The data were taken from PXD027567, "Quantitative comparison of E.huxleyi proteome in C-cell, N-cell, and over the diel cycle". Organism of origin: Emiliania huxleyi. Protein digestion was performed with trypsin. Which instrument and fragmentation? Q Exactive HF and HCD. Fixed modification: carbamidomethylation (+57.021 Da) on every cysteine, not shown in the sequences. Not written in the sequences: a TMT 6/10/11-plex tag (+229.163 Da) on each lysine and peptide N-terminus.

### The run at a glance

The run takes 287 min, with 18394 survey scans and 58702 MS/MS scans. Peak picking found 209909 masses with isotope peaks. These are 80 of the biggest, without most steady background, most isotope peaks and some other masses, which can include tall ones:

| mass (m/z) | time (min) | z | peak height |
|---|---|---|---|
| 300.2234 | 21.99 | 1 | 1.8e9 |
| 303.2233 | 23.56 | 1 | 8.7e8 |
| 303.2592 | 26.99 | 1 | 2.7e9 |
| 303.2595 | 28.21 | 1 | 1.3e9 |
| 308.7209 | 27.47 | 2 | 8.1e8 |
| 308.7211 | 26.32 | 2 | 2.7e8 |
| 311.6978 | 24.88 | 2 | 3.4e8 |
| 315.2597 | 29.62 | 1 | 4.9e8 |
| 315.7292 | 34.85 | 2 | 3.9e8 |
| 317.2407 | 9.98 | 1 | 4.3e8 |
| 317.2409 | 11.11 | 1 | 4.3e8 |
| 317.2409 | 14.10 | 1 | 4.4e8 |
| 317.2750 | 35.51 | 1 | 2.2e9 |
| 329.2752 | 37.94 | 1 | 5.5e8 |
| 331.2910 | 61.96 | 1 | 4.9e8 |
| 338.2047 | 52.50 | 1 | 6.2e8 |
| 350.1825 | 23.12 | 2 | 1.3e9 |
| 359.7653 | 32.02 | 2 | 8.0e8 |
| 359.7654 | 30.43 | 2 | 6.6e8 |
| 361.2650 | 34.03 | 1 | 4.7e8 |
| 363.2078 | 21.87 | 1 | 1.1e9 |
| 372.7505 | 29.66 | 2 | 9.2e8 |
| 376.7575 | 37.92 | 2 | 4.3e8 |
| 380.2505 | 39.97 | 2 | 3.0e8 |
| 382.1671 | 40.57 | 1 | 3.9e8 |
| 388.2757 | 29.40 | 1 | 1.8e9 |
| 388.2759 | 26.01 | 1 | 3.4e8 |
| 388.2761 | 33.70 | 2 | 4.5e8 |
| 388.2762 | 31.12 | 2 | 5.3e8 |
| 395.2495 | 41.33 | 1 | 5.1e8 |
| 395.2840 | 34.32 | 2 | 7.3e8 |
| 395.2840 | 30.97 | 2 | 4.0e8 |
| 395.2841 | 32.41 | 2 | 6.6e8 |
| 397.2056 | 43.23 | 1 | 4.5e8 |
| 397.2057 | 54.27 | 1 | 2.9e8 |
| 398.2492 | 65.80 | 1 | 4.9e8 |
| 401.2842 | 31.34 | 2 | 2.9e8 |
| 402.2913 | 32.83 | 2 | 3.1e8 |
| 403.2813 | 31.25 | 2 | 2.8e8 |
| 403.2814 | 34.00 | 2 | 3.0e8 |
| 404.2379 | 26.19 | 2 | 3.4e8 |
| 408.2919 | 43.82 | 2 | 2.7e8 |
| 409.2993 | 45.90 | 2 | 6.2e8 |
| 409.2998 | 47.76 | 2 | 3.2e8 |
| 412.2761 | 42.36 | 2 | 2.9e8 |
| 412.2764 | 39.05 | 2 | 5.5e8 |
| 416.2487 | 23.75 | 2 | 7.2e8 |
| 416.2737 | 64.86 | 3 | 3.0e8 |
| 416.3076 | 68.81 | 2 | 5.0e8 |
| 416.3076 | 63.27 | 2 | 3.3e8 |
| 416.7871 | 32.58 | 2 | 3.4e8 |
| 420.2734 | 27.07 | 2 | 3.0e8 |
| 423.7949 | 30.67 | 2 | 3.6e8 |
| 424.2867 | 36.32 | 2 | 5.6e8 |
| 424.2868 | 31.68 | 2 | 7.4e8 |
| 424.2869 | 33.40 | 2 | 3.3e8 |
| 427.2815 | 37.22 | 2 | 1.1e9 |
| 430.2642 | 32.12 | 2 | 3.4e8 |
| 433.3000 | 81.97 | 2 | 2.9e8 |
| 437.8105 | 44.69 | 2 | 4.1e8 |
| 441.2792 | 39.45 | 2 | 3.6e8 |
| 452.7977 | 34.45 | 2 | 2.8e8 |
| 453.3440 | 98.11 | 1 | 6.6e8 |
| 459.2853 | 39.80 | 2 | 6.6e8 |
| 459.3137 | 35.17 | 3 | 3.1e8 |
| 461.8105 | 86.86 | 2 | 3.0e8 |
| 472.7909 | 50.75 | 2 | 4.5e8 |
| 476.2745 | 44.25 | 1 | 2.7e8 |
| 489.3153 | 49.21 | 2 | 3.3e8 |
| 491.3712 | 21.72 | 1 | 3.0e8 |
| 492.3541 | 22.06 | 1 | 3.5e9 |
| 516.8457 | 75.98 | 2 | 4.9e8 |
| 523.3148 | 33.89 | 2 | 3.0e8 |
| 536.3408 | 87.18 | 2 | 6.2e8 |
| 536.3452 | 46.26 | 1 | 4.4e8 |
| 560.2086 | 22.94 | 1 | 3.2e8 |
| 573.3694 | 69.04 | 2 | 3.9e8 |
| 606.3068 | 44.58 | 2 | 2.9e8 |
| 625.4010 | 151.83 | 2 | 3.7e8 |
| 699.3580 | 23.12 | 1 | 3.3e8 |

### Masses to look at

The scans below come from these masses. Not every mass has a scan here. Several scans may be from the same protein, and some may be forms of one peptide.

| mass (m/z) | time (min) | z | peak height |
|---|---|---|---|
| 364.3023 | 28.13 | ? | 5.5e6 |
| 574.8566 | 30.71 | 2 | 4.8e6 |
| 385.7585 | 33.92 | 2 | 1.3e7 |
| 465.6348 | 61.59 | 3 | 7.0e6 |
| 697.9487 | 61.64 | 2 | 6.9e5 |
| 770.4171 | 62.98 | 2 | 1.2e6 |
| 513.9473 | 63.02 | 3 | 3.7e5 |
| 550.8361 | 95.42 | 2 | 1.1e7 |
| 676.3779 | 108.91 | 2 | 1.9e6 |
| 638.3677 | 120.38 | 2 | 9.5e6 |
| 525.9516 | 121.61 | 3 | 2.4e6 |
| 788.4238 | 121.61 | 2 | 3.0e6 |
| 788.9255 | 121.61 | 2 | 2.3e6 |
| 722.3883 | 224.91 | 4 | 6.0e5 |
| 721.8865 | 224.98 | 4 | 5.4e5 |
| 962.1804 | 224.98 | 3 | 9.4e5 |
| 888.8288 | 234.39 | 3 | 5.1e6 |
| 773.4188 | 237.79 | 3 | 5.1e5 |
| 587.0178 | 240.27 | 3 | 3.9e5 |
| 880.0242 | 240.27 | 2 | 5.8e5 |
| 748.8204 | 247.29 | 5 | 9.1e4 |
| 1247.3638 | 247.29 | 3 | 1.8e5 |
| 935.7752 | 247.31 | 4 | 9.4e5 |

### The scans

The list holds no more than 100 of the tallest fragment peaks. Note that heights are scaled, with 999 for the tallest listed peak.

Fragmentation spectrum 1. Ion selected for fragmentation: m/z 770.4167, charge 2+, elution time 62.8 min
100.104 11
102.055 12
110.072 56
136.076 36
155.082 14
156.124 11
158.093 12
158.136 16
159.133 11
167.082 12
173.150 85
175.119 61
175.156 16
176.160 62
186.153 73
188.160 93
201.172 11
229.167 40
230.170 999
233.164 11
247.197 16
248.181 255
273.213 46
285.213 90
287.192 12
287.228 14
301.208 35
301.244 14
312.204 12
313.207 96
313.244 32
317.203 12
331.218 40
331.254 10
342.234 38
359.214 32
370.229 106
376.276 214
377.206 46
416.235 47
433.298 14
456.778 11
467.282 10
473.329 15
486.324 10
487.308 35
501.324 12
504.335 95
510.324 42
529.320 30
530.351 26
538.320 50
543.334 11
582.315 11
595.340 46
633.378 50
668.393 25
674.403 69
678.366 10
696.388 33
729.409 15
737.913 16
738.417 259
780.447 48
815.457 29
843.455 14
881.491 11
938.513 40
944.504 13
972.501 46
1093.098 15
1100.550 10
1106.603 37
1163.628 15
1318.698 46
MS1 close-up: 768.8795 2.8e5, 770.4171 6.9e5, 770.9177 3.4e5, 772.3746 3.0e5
Peaks accounted for:
immonium E	102.055
tag ion	230.170
b2-CH4SO	370.229
y1	376.276
b1	377.206
b3-CH4SO	467.282
y2-H2O	486.324
y2-NH3	487.308
y2	504.335
b4-CH4SO	538.320
y9++	582.315
b5-CH4SO	595.340
y3	633.378
b6-CH4SO	696.388
p-CH4SO++	738.417
y4	780.447
b7-CH4SO	843.455
y5	881.491
y6	938.513
b8-CH4SO	972.501
b9-CH4SO	1100.550
y8	1106.603
y9	1163.628
Candidate: M(ox)GPAGTFEQK, probability 90%
Source protein: Uncharacterized protein (EMIHUDRAFT_440893, R1FQN2)

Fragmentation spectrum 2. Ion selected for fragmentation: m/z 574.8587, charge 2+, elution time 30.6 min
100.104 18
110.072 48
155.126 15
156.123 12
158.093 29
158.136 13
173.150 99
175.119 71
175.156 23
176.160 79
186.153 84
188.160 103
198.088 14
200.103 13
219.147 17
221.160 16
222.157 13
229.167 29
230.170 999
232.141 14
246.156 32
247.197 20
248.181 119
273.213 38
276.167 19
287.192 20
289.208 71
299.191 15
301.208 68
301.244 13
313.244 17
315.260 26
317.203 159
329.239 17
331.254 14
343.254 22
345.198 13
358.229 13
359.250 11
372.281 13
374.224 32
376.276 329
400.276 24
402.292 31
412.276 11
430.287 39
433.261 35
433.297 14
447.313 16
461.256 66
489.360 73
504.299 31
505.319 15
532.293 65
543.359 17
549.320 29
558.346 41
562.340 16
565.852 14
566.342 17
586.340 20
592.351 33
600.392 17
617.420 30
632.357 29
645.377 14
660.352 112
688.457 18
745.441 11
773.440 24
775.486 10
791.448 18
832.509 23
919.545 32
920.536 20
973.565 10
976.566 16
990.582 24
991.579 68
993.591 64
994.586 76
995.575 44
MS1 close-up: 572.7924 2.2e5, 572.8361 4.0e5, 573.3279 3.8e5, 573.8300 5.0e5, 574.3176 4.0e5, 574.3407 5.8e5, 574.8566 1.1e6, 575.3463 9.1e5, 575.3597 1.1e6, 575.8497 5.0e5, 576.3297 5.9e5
Peaks accounted for:
tag ion	230.170
a1	289.208
b1	317.203
y1-NH3	359.250
b2	374.224
y1	376.276
a3	433.261
b3	461.256
y2	489.360
a4	504.299
b4	532.293
p-H2O++	565.852
p-NH3++	566.342
y3-NH3	600.392
y3	617.420
a5	632.357
b5	660.352
y4	688.457
a6	745.441
b6	773.440
y5	775.486
y6	832.509
Candidate: SGSAQLK, probability 99%
Source protein: Uncharacterized protein (EMIHUDRAFT_440893, R1FQN2)

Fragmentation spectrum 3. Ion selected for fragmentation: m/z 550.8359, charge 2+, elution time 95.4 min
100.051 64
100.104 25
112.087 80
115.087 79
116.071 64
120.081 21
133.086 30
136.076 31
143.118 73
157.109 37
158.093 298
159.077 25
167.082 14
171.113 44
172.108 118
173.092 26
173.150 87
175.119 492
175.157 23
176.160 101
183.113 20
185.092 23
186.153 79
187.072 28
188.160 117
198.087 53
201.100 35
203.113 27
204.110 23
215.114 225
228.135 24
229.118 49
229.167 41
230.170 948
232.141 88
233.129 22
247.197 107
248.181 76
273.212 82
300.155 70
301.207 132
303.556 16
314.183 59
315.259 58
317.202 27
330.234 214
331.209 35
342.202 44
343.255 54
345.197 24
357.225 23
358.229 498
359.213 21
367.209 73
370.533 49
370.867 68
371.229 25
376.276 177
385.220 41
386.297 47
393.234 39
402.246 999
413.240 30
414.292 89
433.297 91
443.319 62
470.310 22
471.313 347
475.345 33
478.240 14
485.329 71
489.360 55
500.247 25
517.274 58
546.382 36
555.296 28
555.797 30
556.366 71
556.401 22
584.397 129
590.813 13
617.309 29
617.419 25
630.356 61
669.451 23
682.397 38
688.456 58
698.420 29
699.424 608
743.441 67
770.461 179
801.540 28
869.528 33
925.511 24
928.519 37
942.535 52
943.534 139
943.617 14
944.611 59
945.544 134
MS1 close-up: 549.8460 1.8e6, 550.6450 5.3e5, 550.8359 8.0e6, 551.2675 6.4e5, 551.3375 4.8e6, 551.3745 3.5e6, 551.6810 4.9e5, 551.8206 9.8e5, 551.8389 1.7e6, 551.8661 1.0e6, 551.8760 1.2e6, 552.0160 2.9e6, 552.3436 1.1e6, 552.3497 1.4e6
Peaks accounted for:
immonium R-NH3	112.087
int. AV-CO	143.118
y1-H2O	157.109
y1-NH3	158.093
int. DA-CO	159.077
int. AV	171.113
y1	175.119
int. DA	187.072
y2-NH3	215.114
int. AVG	228.135
int. LD	229.118
tag ion	230.170
y2	232.141
int. LDA	300.155
y3-NH3	314.183
a1	330.234
y3	331.209
int. LLD	342.202
b1	358.229
y4-NH3	385.220
y4	402.246
int. LLDA	413.240
a2	443.319
b2	471.313
y5-NH3	500.247
y5	517.274
a3	556.401
b3	584.397
y6	630.356
b4-NH3	682.397
b4	699.424
y7	743.441
b5	770.461
b6	869.528
Candidate: QLLDAVGR, probability 99%
Source protein: Uncharacterized protein (EMIHUDRAFT_440893, R1FQN2)

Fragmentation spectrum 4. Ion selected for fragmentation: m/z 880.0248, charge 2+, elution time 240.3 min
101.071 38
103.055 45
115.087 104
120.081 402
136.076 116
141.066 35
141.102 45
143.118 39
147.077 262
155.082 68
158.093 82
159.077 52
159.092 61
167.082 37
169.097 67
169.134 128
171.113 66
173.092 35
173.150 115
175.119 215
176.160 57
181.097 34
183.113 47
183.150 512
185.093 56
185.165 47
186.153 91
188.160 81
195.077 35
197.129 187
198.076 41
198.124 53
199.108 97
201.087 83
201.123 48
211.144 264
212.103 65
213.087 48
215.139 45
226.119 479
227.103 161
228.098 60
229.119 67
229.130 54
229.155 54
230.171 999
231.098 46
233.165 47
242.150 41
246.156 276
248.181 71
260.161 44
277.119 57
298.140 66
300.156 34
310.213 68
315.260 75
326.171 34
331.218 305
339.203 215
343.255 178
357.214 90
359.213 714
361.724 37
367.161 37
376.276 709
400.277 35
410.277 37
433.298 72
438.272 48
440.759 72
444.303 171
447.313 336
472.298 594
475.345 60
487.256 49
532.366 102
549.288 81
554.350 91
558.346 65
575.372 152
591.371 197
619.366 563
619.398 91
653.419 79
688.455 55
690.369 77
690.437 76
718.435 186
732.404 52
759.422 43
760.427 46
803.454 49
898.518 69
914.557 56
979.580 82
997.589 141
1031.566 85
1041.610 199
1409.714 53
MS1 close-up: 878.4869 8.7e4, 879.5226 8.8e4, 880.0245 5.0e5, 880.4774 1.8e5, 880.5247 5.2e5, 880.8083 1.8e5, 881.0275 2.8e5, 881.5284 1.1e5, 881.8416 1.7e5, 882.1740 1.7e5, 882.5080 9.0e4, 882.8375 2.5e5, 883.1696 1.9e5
Peaks accounted for:
immonium F	120.081
y1-NH3	158.093
y1	175.119
y2-NH3	229.130
tag ion	230.171
y2	246.156
int. PVL	310.213
a1	331.218
b1	359.213
a2	444.303
b2	472.298
int. PLFE	487.256
a3	591.371
b3	619.366
a4	690.437
b4	718.435
y6	732.404
b6	914.557
y9	1041.610
Candidate: ELFVPVLPLFEAR, probability 99%
Source protein: Uncharacterized protein (EMIHUDRAFT_440893, R1FQN2)

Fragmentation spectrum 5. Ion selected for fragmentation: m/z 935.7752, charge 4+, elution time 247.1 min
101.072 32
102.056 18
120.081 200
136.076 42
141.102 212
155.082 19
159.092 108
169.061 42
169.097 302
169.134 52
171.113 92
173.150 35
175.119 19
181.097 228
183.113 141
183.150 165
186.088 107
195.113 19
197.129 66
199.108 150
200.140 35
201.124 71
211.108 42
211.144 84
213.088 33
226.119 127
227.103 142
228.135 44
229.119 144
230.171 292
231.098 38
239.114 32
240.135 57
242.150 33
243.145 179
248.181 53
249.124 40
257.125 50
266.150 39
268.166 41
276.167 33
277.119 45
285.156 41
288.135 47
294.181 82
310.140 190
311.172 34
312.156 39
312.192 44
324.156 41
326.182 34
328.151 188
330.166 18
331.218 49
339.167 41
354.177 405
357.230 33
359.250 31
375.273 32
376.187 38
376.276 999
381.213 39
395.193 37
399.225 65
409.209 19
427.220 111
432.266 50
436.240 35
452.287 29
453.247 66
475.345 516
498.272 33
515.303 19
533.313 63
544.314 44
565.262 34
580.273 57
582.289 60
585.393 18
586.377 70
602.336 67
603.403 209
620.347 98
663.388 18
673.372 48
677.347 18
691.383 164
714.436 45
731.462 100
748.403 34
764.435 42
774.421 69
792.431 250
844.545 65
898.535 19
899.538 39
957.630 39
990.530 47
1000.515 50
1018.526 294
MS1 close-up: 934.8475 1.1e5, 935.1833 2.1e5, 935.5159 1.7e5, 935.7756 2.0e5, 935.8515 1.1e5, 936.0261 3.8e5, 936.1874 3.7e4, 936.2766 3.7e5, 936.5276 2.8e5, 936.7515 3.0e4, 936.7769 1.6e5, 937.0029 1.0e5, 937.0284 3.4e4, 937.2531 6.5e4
Peaks accounted for:
immonium Q	101.072
immonium E	102.056
immonium F	120.081
immonium W	159.092
int. PAG	226.119
tag ion	230.171
int. AGQ	257.125
int. GQV	285.156
int. IPT-H2O	294.181
int. TPE-H2O	310.140
int. TEV-H2O	312.156
int. IPT	312.192
int. PEP	324.156
int. TPE	328.151
int. TEV	330.166
b1	331.218
int. PAGQ	354.177
y1-NH3	359.250
int. VEF	376.187
y1	376.276
int. PEPA	395.193
int. PTEV	427.220
b2	432.266
int. PAGQV	453.247
y2	475.345
int. PITW	498.272
b3-H2O	515.303
b3	533.313
int. PEPAGQ	580.273
int. PAGQVE	582.289
y3-H2O	585.393
y3-NH3	586.377
b4-H2O	602.336
y3	603.403
b4	620.347
a5	663.388
b5-H2O	673.372
b5	691.383
y4-NH3	714.436
y4	731.462
a6	764.435
b6-H2O	774.421
b6	792.431
y5	844.545
y6	957.630
a8	990.530
b8-H2O	1000.515
b8	1018.526
Candidate: TTTSATPEPAGQVEFIPTEVPITWLLQQVK, probability 90%
Source protein: Uncharacterized protein (EMIHUDRAFT_440893, R1FQN2)

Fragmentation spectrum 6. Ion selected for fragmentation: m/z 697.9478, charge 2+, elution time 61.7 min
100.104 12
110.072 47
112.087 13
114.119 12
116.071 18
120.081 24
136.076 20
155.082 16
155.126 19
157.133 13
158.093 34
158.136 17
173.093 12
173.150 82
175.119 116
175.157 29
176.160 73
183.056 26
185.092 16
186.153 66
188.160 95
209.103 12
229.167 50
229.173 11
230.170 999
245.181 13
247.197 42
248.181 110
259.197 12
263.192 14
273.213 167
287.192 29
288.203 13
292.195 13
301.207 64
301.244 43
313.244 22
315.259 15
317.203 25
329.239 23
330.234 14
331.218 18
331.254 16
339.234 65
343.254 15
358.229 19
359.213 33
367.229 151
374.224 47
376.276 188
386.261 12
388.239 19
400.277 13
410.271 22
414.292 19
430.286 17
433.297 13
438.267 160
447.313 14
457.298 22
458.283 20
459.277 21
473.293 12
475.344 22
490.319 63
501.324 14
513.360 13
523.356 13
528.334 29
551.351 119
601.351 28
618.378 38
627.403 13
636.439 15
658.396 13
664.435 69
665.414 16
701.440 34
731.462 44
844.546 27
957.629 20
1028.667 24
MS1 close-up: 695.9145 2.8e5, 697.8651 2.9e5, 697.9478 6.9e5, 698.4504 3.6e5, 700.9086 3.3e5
Peaks accounted for:
immonium H	110.072
tag ion	230.170
a1	339.234
b1	367.229
y1	376.276
a2	410.271
b2	438.267
y2-NH3	473.293
y2	490.319
a3	523.356
b3	551.351
y3-NH3	601.351
y3	618.378
a4	636.439
b4	664.435
y4	731.462
y5	844.546
y6	957.629
y7	1028.667
Candidate: HALILQNK, probability 99%
Source protein: Uncharacterized protein (EMIHUDRAFT_440893, R1FQN2)

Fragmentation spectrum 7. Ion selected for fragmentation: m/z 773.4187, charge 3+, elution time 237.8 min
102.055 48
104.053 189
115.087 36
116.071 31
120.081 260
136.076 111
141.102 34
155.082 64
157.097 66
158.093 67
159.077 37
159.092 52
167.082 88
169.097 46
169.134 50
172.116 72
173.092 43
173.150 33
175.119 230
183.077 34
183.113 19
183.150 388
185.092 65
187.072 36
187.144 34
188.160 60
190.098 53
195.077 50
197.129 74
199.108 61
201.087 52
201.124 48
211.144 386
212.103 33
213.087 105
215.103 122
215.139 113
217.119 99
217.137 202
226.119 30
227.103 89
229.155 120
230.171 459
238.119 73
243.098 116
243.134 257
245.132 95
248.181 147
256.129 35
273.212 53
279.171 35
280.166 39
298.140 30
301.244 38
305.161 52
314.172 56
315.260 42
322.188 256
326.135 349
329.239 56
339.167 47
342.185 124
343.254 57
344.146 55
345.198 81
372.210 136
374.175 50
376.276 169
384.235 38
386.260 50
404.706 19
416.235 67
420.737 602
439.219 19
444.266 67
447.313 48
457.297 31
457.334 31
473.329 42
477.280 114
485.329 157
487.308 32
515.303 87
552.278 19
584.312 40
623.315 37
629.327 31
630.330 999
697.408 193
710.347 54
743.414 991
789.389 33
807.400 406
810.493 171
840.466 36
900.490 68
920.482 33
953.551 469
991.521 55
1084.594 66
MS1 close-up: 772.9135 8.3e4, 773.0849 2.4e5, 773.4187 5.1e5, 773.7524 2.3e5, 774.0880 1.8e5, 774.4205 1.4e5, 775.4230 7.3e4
Peaks accounted for:
immonium E	102.055
immonium M	104.053
immonium F	120.081
y1-NH3	158.093
y1	175.119
y3++	226.119
tag ion	230.171
int. PSA-H2O	238.119
int. PSA	256.129
y2-NH3	305.161
int. LEA	314.172
y2	322.188
int. PLM	342.185
b1	345.198
int. MLE	374.175
b2	416.235
a3	487.308
b3	515.303
y4	552.278
int. PLMLE	584.312
y5	623.315
b4	630.330
y6	710.347
b5	743.414
y7-H2O	789.389
y7	807.400
b6	840.466
y8	920.482
b7	953.551
y9	991.521
b8	1084.594
Candidate: DAVDIPLMLEALPSATEFR picked at isotope +1, probability 99%
Source protein: Uncharacterized protein (EMIHUDRAFT_440893, R1FQN2)

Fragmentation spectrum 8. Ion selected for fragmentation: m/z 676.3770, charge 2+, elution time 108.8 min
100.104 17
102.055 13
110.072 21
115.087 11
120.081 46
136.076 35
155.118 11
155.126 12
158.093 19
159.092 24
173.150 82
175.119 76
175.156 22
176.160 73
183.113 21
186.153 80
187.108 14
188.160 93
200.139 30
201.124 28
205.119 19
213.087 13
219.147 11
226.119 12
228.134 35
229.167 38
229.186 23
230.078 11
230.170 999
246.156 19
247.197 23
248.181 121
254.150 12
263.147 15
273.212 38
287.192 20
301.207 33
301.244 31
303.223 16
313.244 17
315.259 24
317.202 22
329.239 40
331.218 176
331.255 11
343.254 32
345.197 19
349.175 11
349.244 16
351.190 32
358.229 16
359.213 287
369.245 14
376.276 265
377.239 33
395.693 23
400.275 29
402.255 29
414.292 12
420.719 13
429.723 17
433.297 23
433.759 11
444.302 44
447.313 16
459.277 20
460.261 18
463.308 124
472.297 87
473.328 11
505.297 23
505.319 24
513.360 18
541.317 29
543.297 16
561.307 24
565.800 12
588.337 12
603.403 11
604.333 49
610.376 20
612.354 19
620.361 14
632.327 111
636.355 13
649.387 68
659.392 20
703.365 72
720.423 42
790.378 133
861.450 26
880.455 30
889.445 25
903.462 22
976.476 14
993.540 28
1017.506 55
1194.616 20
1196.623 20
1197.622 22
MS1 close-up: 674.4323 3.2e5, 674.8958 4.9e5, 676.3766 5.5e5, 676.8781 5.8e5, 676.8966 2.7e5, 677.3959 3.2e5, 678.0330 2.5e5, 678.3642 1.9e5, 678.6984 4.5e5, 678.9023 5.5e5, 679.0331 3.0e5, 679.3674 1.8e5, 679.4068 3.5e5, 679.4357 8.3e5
Peaks accounted for:
immonium E	102.055
immonium W	159.092
tag ion	230.170
a1	331.218
b1	359.213
y1	376.276
a2	444.302
y2	463.308
b2	472.297
a3	604.333
b3	632.327
y3	649.387
b4	703.365
y4	720.423
a5	861.450
y5	880.455
b5	889.445
b6	976.476
y6	993.540
Candidate: ELCAWSK, probability 99%
Source protein: Uncharacterized protein (EMIHUDRAFT_440893, R1FQN2)

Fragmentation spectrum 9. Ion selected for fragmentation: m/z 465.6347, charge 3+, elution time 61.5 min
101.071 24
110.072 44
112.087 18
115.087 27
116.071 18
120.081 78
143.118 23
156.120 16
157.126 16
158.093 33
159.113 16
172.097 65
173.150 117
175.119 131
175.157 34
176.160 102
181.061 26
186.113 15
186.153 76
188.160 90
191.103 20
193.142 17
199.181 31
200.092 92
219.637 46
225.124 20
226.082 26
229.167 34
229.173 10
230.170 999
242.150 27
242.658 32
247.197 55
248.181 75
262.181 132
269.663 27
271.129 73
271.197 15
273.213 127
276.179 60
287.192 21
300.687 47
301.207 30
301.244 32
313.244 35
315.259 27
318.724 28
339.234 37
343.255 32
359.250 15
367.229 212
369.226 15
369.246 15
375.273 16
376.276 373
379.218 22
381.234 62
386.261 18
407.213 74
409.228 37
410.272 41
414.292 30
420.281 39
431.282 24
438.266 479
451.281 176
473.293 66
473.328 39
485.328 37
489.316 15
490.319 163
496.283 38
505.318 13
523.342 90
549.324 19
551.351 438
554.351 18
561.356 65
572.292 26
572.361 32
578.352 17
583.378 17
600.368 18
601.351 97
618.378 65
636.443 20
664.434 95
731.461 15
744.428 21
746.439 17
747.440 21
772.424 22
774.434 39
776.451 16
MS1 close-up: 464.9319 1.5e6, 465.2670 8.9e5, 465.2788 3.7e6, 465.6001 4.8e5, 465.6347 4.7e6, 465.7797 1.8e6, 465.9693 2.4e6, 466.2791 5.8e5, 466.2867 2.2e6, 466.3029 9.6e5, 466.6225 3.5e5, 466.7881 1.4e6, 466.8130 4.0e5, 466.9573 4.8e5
The same neutral mass as scan 6, in a different charge state and at about the same time. Recurring here: scan 6's b1, b2, b3, b4, y1, y2, y3 and y4.
Peaks accounted for:
immonium Q	101.071
immonium H	110.072
b2++	219.637
tag ion	230.170
b3++	276.179
a1	339.234
y1-NH3	359.250
b1	367.229
y1	376.276
a2	410.272
b2	438.266
y2-NH3	473.293
y2	490.319
b3	551.351
y3-H2O	600.368
y3-NH3	601.351
y3	618.378
a4	636.443
b4	664.434
y4	731.461
Candidate: HALILQNK, probability 99%
Source protein: Uncharacterized protein (EMIHUDRAFT_440893, R1FQN2)

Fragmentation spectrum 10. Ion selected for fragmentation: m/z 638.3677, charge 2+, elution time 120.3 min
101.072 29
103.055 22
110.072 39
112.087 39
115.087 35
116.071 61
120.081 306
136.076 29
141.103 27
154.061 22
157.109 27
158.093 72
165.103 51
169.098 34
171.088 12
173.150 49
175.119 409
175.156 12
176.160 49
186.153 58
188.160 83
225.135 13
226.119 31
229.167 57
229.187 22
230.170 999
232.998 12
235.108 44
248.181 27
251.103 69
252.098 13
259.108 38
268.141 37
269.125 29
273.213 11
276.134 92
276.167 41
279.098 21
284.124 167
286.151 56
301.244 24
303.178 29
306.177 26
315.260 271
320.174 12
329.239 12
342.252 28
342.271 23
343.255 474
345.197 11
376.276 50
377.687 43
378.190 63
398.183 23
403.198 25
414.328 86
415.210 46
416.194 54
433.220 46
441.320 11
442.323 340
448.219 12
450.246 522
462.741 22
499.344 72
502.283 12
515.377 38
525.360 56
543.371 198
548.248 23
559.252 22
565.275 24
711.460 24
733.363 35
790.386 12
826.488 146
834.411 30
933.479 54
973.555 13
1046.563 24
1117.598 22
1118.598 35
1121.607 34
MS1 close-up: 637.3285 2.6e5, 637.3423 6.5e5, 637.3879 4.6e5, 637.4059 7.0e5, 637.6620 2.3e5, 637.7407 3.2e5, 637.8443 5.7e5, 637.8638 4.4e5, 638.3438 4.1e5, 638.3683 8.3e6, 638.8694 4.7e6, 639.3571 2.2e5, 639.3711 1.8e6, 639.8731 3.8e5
Peaks accounted for:
immonium Q	101.072
immonium R-NH3	112.087
immonium F	120.081
int. PA-CO	141.103
y1-H2O	157.109
y1-NH3	158.093
int. PA	169.098
y1	175.119
tag ion	230.170
int. FQ	276.134
int. PAD	284.124
y2-NH3	286.151
y2	303.178
a1	315.260
b1	343.255
a2	414.328
y3-NH3	433.220
b2	442.323
y3	450.246
a3	515.377
b3-H2O	525.360
b3	543.371
y4-NH3	548.248
int. PADFQ	559.252
y4	565.275
b5	711.460
y6	733.363
b6	826.488
y7	834.411
y8	933.479
b7	973.555
Candidate: LVTPADFQR, probability 99%
Source protein: Uncharacterized protein (EMIHUDRAFT_440893, R1FQN2)

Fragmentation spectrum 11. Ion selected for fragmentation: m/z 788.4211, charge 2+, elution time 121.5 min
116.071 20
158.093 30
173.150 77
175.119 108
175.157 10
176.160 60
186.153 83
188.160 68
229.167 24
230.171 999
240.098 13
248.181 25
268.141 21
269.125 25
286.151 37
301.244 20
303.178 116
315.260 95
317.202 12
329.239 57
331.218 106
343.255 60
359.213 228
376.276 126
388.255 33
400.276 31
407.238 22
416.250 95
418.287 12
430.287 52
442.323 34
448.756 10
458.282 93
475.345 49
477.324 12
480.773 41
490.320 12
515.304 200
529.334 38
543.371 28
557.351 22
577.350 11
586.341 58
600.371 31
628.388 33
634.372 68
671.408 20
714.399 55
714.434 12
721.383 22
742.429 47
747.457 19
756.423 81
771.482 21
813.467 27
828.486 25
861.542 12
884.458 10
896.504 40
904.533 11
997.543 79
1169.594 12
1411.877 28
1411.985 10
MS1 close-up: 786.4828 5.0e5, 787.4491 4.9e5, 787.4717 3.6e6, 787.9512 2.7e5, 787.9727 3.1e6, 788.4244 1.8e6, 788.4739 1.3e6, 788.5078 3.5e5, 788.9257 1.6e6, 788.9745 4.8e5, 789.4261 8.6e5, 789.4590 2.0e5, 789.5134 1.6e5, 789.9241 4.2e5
Peaks accounted for:
y1-NH3	158.093
y1	175.119
tag ion	230.171
y2-NH3	286.151
y2	303.178
a1	315.260
b1	343.255
b2	400.276
b3	515.304
b4	628.388
a5	714.434
b5	742.429
p-CH4SO++	756.423
b6	813.467
y8-CH4SO	884.458
b7-CH4SO	896.504
y9-CH4SO	997.543
y11-CH4SO	1169.594
Candidate: IGDINAM(ox)LAEQR, probability 99%
Source protein: Uncharacterized protein (EMIHUDRAFT_440893, R1FQN2)

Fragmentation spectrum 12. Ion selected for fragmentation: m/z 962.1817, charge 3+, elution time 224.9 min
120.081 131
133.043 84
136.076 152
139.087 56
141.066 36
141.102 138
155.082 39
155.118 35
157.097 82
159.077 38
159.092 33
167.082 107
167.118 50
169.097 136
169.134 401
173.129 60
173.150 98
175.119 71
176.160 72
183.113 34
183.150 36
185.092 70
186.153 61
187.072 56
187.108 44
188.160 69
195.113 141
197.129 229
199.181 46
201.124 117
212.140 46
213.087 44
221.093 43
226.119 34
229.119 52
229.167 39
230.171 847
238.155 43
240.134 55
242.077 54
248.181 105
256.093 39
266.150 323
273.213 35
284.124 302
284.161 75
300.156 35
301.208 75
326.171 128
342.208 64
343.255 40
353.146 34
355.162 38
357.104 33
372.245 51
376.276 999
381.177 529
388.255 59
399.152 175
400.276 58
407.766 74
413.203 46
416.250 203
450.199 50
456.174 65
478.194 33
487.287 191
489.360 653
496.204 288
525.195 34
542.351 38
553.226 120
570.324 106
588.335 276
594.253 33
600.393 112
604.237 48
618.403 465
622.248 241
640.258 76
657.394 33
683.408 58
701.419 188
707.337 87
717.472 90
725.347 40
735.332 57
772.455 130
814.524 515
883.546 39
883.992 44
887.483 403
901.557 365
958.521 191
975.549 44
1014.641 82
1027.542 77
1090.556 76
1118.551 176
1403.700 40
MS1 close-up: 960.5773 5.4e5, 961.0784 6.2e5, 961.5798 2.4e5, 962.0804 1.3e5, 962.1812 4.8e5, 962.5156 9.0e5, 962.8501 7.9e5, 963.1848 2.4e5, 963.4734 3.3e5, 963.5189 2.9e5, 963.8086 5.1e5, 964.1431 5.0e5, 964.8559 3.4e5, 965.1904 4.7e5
Peaks accounted for:
immonium C(cam)	133.043
int. PA-CO	141.102
int. SP-CO	157.097
int. AD-CO	159.077
immonium W	159.092
int. SP-H2O	167.082
int. PP-CO	167.118
int. PA	169.097
int. PV-CO	169.134
int. SL-CO	173.129
int. SL-H2O	183.113
int. SP	185.092
int. AD	187.072
int. PP	195.113
int. PV	197.129
int. SL	201.124
int. VE	229.119
tag ion	230.171
int. PPA	266.150
int. PAD	284.124
int. SPV	284.161
int. LAD	300.156
int. PVE	326.171
y1	376.276
int. PPAD	381.177
a1	388.255
int. PADD	399.152
y5++	407.766
int. SPVE	413.203
b1	416.250
int. PADDG	456.174
b2	487.287
y2	489.360
int. PPADD	496.204
int. PPADDG	553.226
b3-H2O	570.324
b3	588.335
y3-H2O	600.393
y3	618.403
b4-H2O	683.408
b4	701.419
y4	717.472
b5	772.455
y5	814.524
y6-H2O	883.546
y15++	883.992
b6	887.483
y6	901.557
b7	958.521
y7	1014.641
a8	1090.556
b8	1118.551
Candidate: WATLADACPPADDGSLLSPVELK, probability 99%
Source protein: Uncharacterized protein (EMIHUDRAFT_440893, R1FQN2)

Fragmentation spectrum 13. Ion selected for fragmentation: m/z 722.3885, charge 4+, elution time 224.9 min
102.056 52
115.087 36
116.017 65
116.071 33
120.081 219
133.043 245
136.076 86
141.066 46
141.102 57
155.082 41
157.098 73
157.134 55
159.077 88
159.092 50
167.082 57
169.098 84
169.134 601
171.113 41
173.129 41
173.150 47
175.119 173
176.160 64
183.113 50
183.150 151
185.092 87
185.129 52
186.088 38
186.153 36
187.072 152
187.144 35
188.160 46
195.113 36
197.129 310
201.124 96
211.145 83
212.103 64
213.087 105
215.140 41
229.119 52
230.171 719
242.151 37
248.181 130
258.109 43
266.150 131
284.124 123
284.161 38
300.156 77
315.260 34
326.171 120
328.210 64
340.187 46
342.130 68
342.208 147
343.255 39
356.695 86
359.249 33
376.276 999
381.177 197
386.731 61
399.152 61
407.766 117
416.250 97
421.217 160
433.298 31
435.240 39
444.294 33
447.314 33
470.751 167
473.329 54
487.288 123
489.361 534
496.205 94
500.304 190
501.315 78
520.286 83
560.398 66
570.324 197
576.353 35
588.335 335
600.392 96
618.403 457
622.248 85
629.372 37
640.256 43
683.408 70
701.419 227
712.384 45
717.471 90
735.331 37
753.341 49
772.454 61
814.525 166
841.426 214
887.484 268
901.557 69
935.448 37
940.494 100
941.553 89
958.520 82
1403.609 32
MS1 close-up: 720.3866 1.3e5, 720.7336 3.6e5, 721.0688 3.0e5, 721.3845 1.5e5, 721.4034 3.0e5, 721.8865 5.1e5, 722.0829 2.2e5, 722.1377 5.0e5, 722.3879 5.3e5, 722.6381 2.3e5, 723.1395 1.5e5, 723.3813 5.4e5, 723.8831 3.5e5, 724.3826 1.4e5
Peaks accounted for:
immonium E	102.056
immonium C(cam)	133.043
immonium W	159.092
tag ion	230.171
int. ADA	258.109
int. PPA	266.150
int. PAD	284.124
int. SPV	284.161
int. LAD	300.156
int. PVE	326.171
y1-NH3	359.249
y1	376.276
int. PPAD	381.177
int. PADD	399.152
y5++	407.766
b1	416.250
b2	487.288
y2	489.361
int. PPADD	496.205
b3-H2O	570.324
b3	588.335
y3-H2O	600.392
y3	618.403
b4-H2O	683.408
b4	701.419
y4	717.471
b5	772.454
y5	814.525
b6	887.484
y6	901.557
b7	958.520
Candidate: WATLADACPPADDGSLLSPVELK picked at isotope +2, probability 99%
Source protein: Uncharacterized protein (EMIHUDRAFT_440893, R1FQN2)

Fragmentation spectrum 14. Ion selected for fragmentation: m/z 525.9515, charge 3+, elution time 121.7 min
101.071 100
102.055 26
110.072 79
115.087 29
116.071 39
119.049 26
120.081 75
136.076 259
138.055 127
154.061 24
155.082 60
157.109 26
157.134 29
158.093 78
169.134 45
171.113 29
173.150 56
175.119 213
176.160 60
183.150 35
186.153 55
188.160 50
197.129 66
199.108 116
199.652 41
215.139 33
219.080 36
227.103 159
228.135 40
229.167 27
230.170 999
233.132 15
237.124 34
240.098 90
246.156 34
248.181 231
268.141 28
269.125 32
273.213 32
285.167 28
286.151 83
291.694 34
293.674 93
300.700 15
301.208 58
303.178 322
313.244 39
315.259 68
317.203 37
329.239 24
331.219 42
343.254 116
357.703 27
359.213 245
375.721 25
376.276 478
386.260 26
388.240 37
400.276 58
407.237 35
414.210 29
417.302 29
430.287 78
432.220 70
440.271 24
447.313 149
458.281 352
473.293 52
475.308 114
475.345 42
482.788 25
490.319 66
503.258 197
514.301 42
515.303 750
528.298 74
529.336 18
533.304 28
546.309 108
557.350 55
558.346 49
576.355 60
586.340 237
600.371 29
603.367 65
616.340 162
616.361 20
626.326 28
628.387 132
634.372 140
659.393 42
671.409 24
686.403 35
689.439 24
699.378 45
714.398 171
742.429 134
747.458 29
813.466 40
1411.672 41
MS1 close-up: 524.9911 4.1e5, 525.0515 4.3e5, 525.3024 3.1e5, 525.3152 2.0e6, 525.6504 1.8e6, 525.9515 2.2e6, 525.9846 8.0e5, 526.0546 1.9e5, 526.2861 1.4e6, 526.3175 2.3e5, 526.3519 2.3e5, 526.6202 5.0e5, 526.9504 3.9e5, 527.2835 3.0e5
The same neutral mass as scan 11, at another charge and at about the same time. Recurring here: that scan's b1, b2, b3, b4, b5, b6, y1 and y2.
Peaks accounted for:
immonium Q	101.071
immonium E	102.055
y1-H2O	157.109
y1-NH3	158.093
y1	175.119
tag ion	230.170
y2-H2O	285.167
y2-NH3	286.151
y2	303.178
a1	315.259
b1	343.254
b2	400.276
y3-H2O	414.210
y3	432.220
y4	503.258
b3	515.303
y5	616.340
b4	628.387
y6-CH4SO	699.378
b5	742.429
b6	813.466
Candidate: IGDINAM(ox)LAEQR, probability 99%
Source protein: Uncharacterized protein (EMIHUDRAFT_440893, R1FQN2)

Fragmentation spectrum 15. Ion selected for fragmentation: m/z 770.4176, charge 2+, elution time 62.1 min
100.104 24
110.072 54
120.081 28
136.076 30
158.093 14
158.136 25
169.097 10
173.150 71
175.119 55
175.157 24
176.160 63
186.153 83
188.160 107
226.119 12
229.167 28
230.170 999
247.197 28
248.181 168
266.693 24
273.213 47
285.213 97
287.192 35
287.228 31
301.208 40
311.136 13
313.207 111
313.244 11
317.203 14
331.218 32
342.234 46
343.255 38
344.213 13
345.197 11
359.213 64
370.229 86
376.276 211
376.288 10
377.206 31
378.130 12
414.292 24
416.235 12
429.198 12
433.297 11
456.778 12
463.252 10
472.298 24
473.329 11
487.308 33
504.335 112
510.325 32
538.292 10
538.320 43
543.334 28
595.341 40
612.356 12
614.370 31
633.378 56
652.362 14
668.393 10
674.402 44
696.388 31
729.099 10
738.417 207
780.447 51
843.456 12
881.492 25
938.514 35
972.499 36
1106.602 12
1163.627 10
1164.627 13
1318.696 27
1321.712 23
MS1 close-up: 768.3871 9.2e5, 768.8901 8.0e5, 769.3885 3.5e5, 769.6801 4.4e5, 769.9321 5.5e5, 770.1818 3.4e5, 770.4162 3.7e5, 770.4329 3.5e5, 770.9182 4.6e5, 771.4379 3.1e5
Same precursor as scan 1. The peaks in common include that scan's y1, y2, y3, y4, y5, y6, y8 and y9.
Peaks accounted for:
immonium F	120.081
tag ion	230.170
b2-CH4SO	370.229
y1	376.276
b1	377.206
y2-NH3	487.308
y2	504.335
b4-CH4SO	538.320
b5-CH4SO	595.341
y3	633.378
b6-CH4SO	696.388
p-CH4SO++	738.417
y4	780.447
b7-CH4SO	843.456
y5	881.492
y6	938.514
b8-CH4SO	972.499
y8	1106.602
y9	1163.627
y9 M+1	1164.627
Candidate: M(ox)GPAGTFEQK, probability 99%
Source protein: Uncharacterized protein (EMIHUDRAFT_440893, R1FQN2)

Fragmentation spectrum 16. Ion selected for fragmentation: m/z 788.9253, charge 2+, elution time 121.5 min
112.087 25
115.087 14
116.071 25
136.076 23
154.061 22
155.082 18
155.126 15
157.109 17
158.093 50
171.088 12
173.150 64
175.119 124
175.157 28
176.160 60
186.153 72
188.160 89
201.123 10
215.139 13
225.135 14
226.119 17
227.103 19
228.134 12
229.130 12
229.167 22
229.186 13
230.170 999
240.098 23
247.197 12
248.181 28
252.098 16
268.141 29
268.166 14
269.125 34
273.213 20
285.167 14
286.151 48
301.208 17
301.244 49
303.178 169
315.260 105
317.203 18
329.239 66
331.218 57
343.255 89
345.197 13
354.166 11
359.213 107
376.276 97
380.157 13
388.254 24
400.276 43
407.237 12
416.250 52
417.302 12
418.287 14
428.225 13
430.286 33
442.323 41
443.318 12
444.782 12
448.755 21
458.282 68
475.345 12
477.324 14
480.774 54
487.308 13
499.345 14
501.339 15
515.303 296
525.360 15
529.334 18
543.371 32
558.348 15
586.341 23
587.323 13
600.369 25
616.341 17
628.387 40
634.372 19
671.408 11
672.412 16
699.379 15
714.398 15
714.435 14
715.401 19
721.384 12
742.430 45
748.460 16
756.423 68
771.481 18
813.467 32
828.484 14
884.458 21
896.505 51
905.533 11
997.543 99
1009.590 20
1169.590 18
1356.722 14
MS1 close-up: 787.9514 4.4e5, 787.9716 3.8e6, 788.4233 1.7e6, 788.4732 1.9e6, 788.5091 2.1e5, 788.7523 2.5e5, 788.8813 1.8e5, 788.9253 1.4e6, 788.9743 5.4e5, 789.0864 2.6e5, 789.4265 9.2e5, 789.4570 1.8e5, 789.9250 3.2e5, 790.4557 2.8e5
Peaks accounted for:
immonium R-NH3	112.087
y1-H2O	157.109
y1-NH3	158.093
y1	175.119
tag ion	230.170
y2-H2O	285.167
y2-NH3	286.151
y2	303.178
a1	315.260
b1	343.255
b2	400.276
a3	487.308
b3	515.303
y5	616.341
b4	628.387
y6-CH4SO	699.379
a5	714.435
b5	742.430
p-CH4SO++	756.423
b6	813.467
y8-CH4SO	884.458
b7-CH4SO	896.505
y9-CH4SO	997.543
b8-CH4SO	1009.590
y11-CH4SO	1169.590
Candidate: IGDINAM(ox)LAEQR picked at isotope +1, probability 99%
Source protein: Uncharacterized protein (EMIHUDRAFT_440893, R1FQN2)

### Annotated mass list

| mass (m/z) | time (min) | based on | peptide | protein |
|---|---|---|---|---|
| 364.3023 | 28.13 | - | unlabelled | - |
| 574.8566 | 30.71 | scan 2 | SGSAQLK | Uncharacterized protein (R1FQN2) |
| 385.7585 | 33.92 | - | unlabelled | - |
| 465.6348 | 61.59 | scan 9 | HALILQNK | Uncharacterized protein (R1FQN2) |
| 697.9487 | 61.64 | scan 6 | HALILQNK | Uncharacterized protein (R1FQN2) |
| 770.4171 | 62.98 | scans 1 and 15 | M(ox)GPAGTFEQK | Uncharacterized protein (R1FQN2) |
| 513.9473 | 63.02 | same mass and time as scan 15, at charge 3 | M(ox)GPAGTFEQK | Uncharacterized protein (R1FQN2) |
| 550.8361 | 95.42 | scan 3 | QLLDAVGR | Uncharacterized protein (R1FQN2) |
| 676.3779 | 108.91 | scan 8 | ELCAWSK | Uncharacterized protein (R1FQN2) |
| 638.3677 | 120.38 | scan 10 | LVTPADFQR | Uncharacterized protein (R1FQN2) |
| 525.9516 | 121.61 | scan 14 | IGDINAM(ox)LAEQR | Uncharacterized protein (R1FQN2) |
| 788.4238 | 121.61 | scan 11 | IGDINAM(ox)LAEQR | Uncharacterized protein (R1FQN2) |
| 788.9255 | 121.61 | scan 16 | IGDINAM(ox)LAEQR picked at isotope +1 | Uncharacterized protein (R1FQN2) |
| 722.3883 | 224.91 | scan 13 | WATLADACPPADDGSLLSPVELK picked at isotope +2 | Uncharacterized protein (R1FQN2) |
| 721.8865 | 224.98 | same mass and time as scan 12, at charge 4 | WATLADACPPADDGSLLSPVELK | Uncharacterized protein (R1FQN2) |
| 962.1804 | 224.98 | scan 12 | WATLADACPPADDGSLLSPVELK | Uncharacterized protein (R1FQN2) |
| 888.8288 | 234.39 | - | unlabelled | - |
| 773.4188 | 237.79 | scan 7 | DAVDIPLMLEALPSATEFR picked at isotope +1 | Uncharacterized protein (R1FQN2) |
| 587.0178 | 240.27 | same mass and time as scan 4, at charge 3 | ELFVPVLPLFEAR | Uncharacterized protein (R1FQN2) |
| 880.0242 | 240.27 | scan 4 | ELFVPVLPLFEAR | Uncharacterized protein (R1FQN2) |
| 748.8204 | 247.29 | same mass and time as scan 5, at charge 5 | TTTSATPEPAGQVEFIPTEVPITWLLQQVK | Uncharacterized protein (R1FQN2) |
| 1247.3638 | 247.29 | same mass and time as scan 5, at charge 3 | TTTSATPEPAGQVEFIPTEVPITWLLQQVK | Uncharacterized protein (R1FQN2) |
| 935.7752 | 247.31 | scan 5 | TTTSATPEPAGQVEFIPTEVPITWLLQQVK | Uncharacterized protein (R1FQN2) |

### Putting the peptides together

- Scans 1, 2, 3, 4, 5, 6, 7, 8, 9, 10, 11, 12, 13, 14, 15 and 16: 11 peptides of Uncharacterized protein (EMIHUDRAFT_440893, R1FQN2). These scans cover residues 13-49, 90-96, 136-148, 188-199, 206-228, 257-273 and 416-452 of its 862 residues.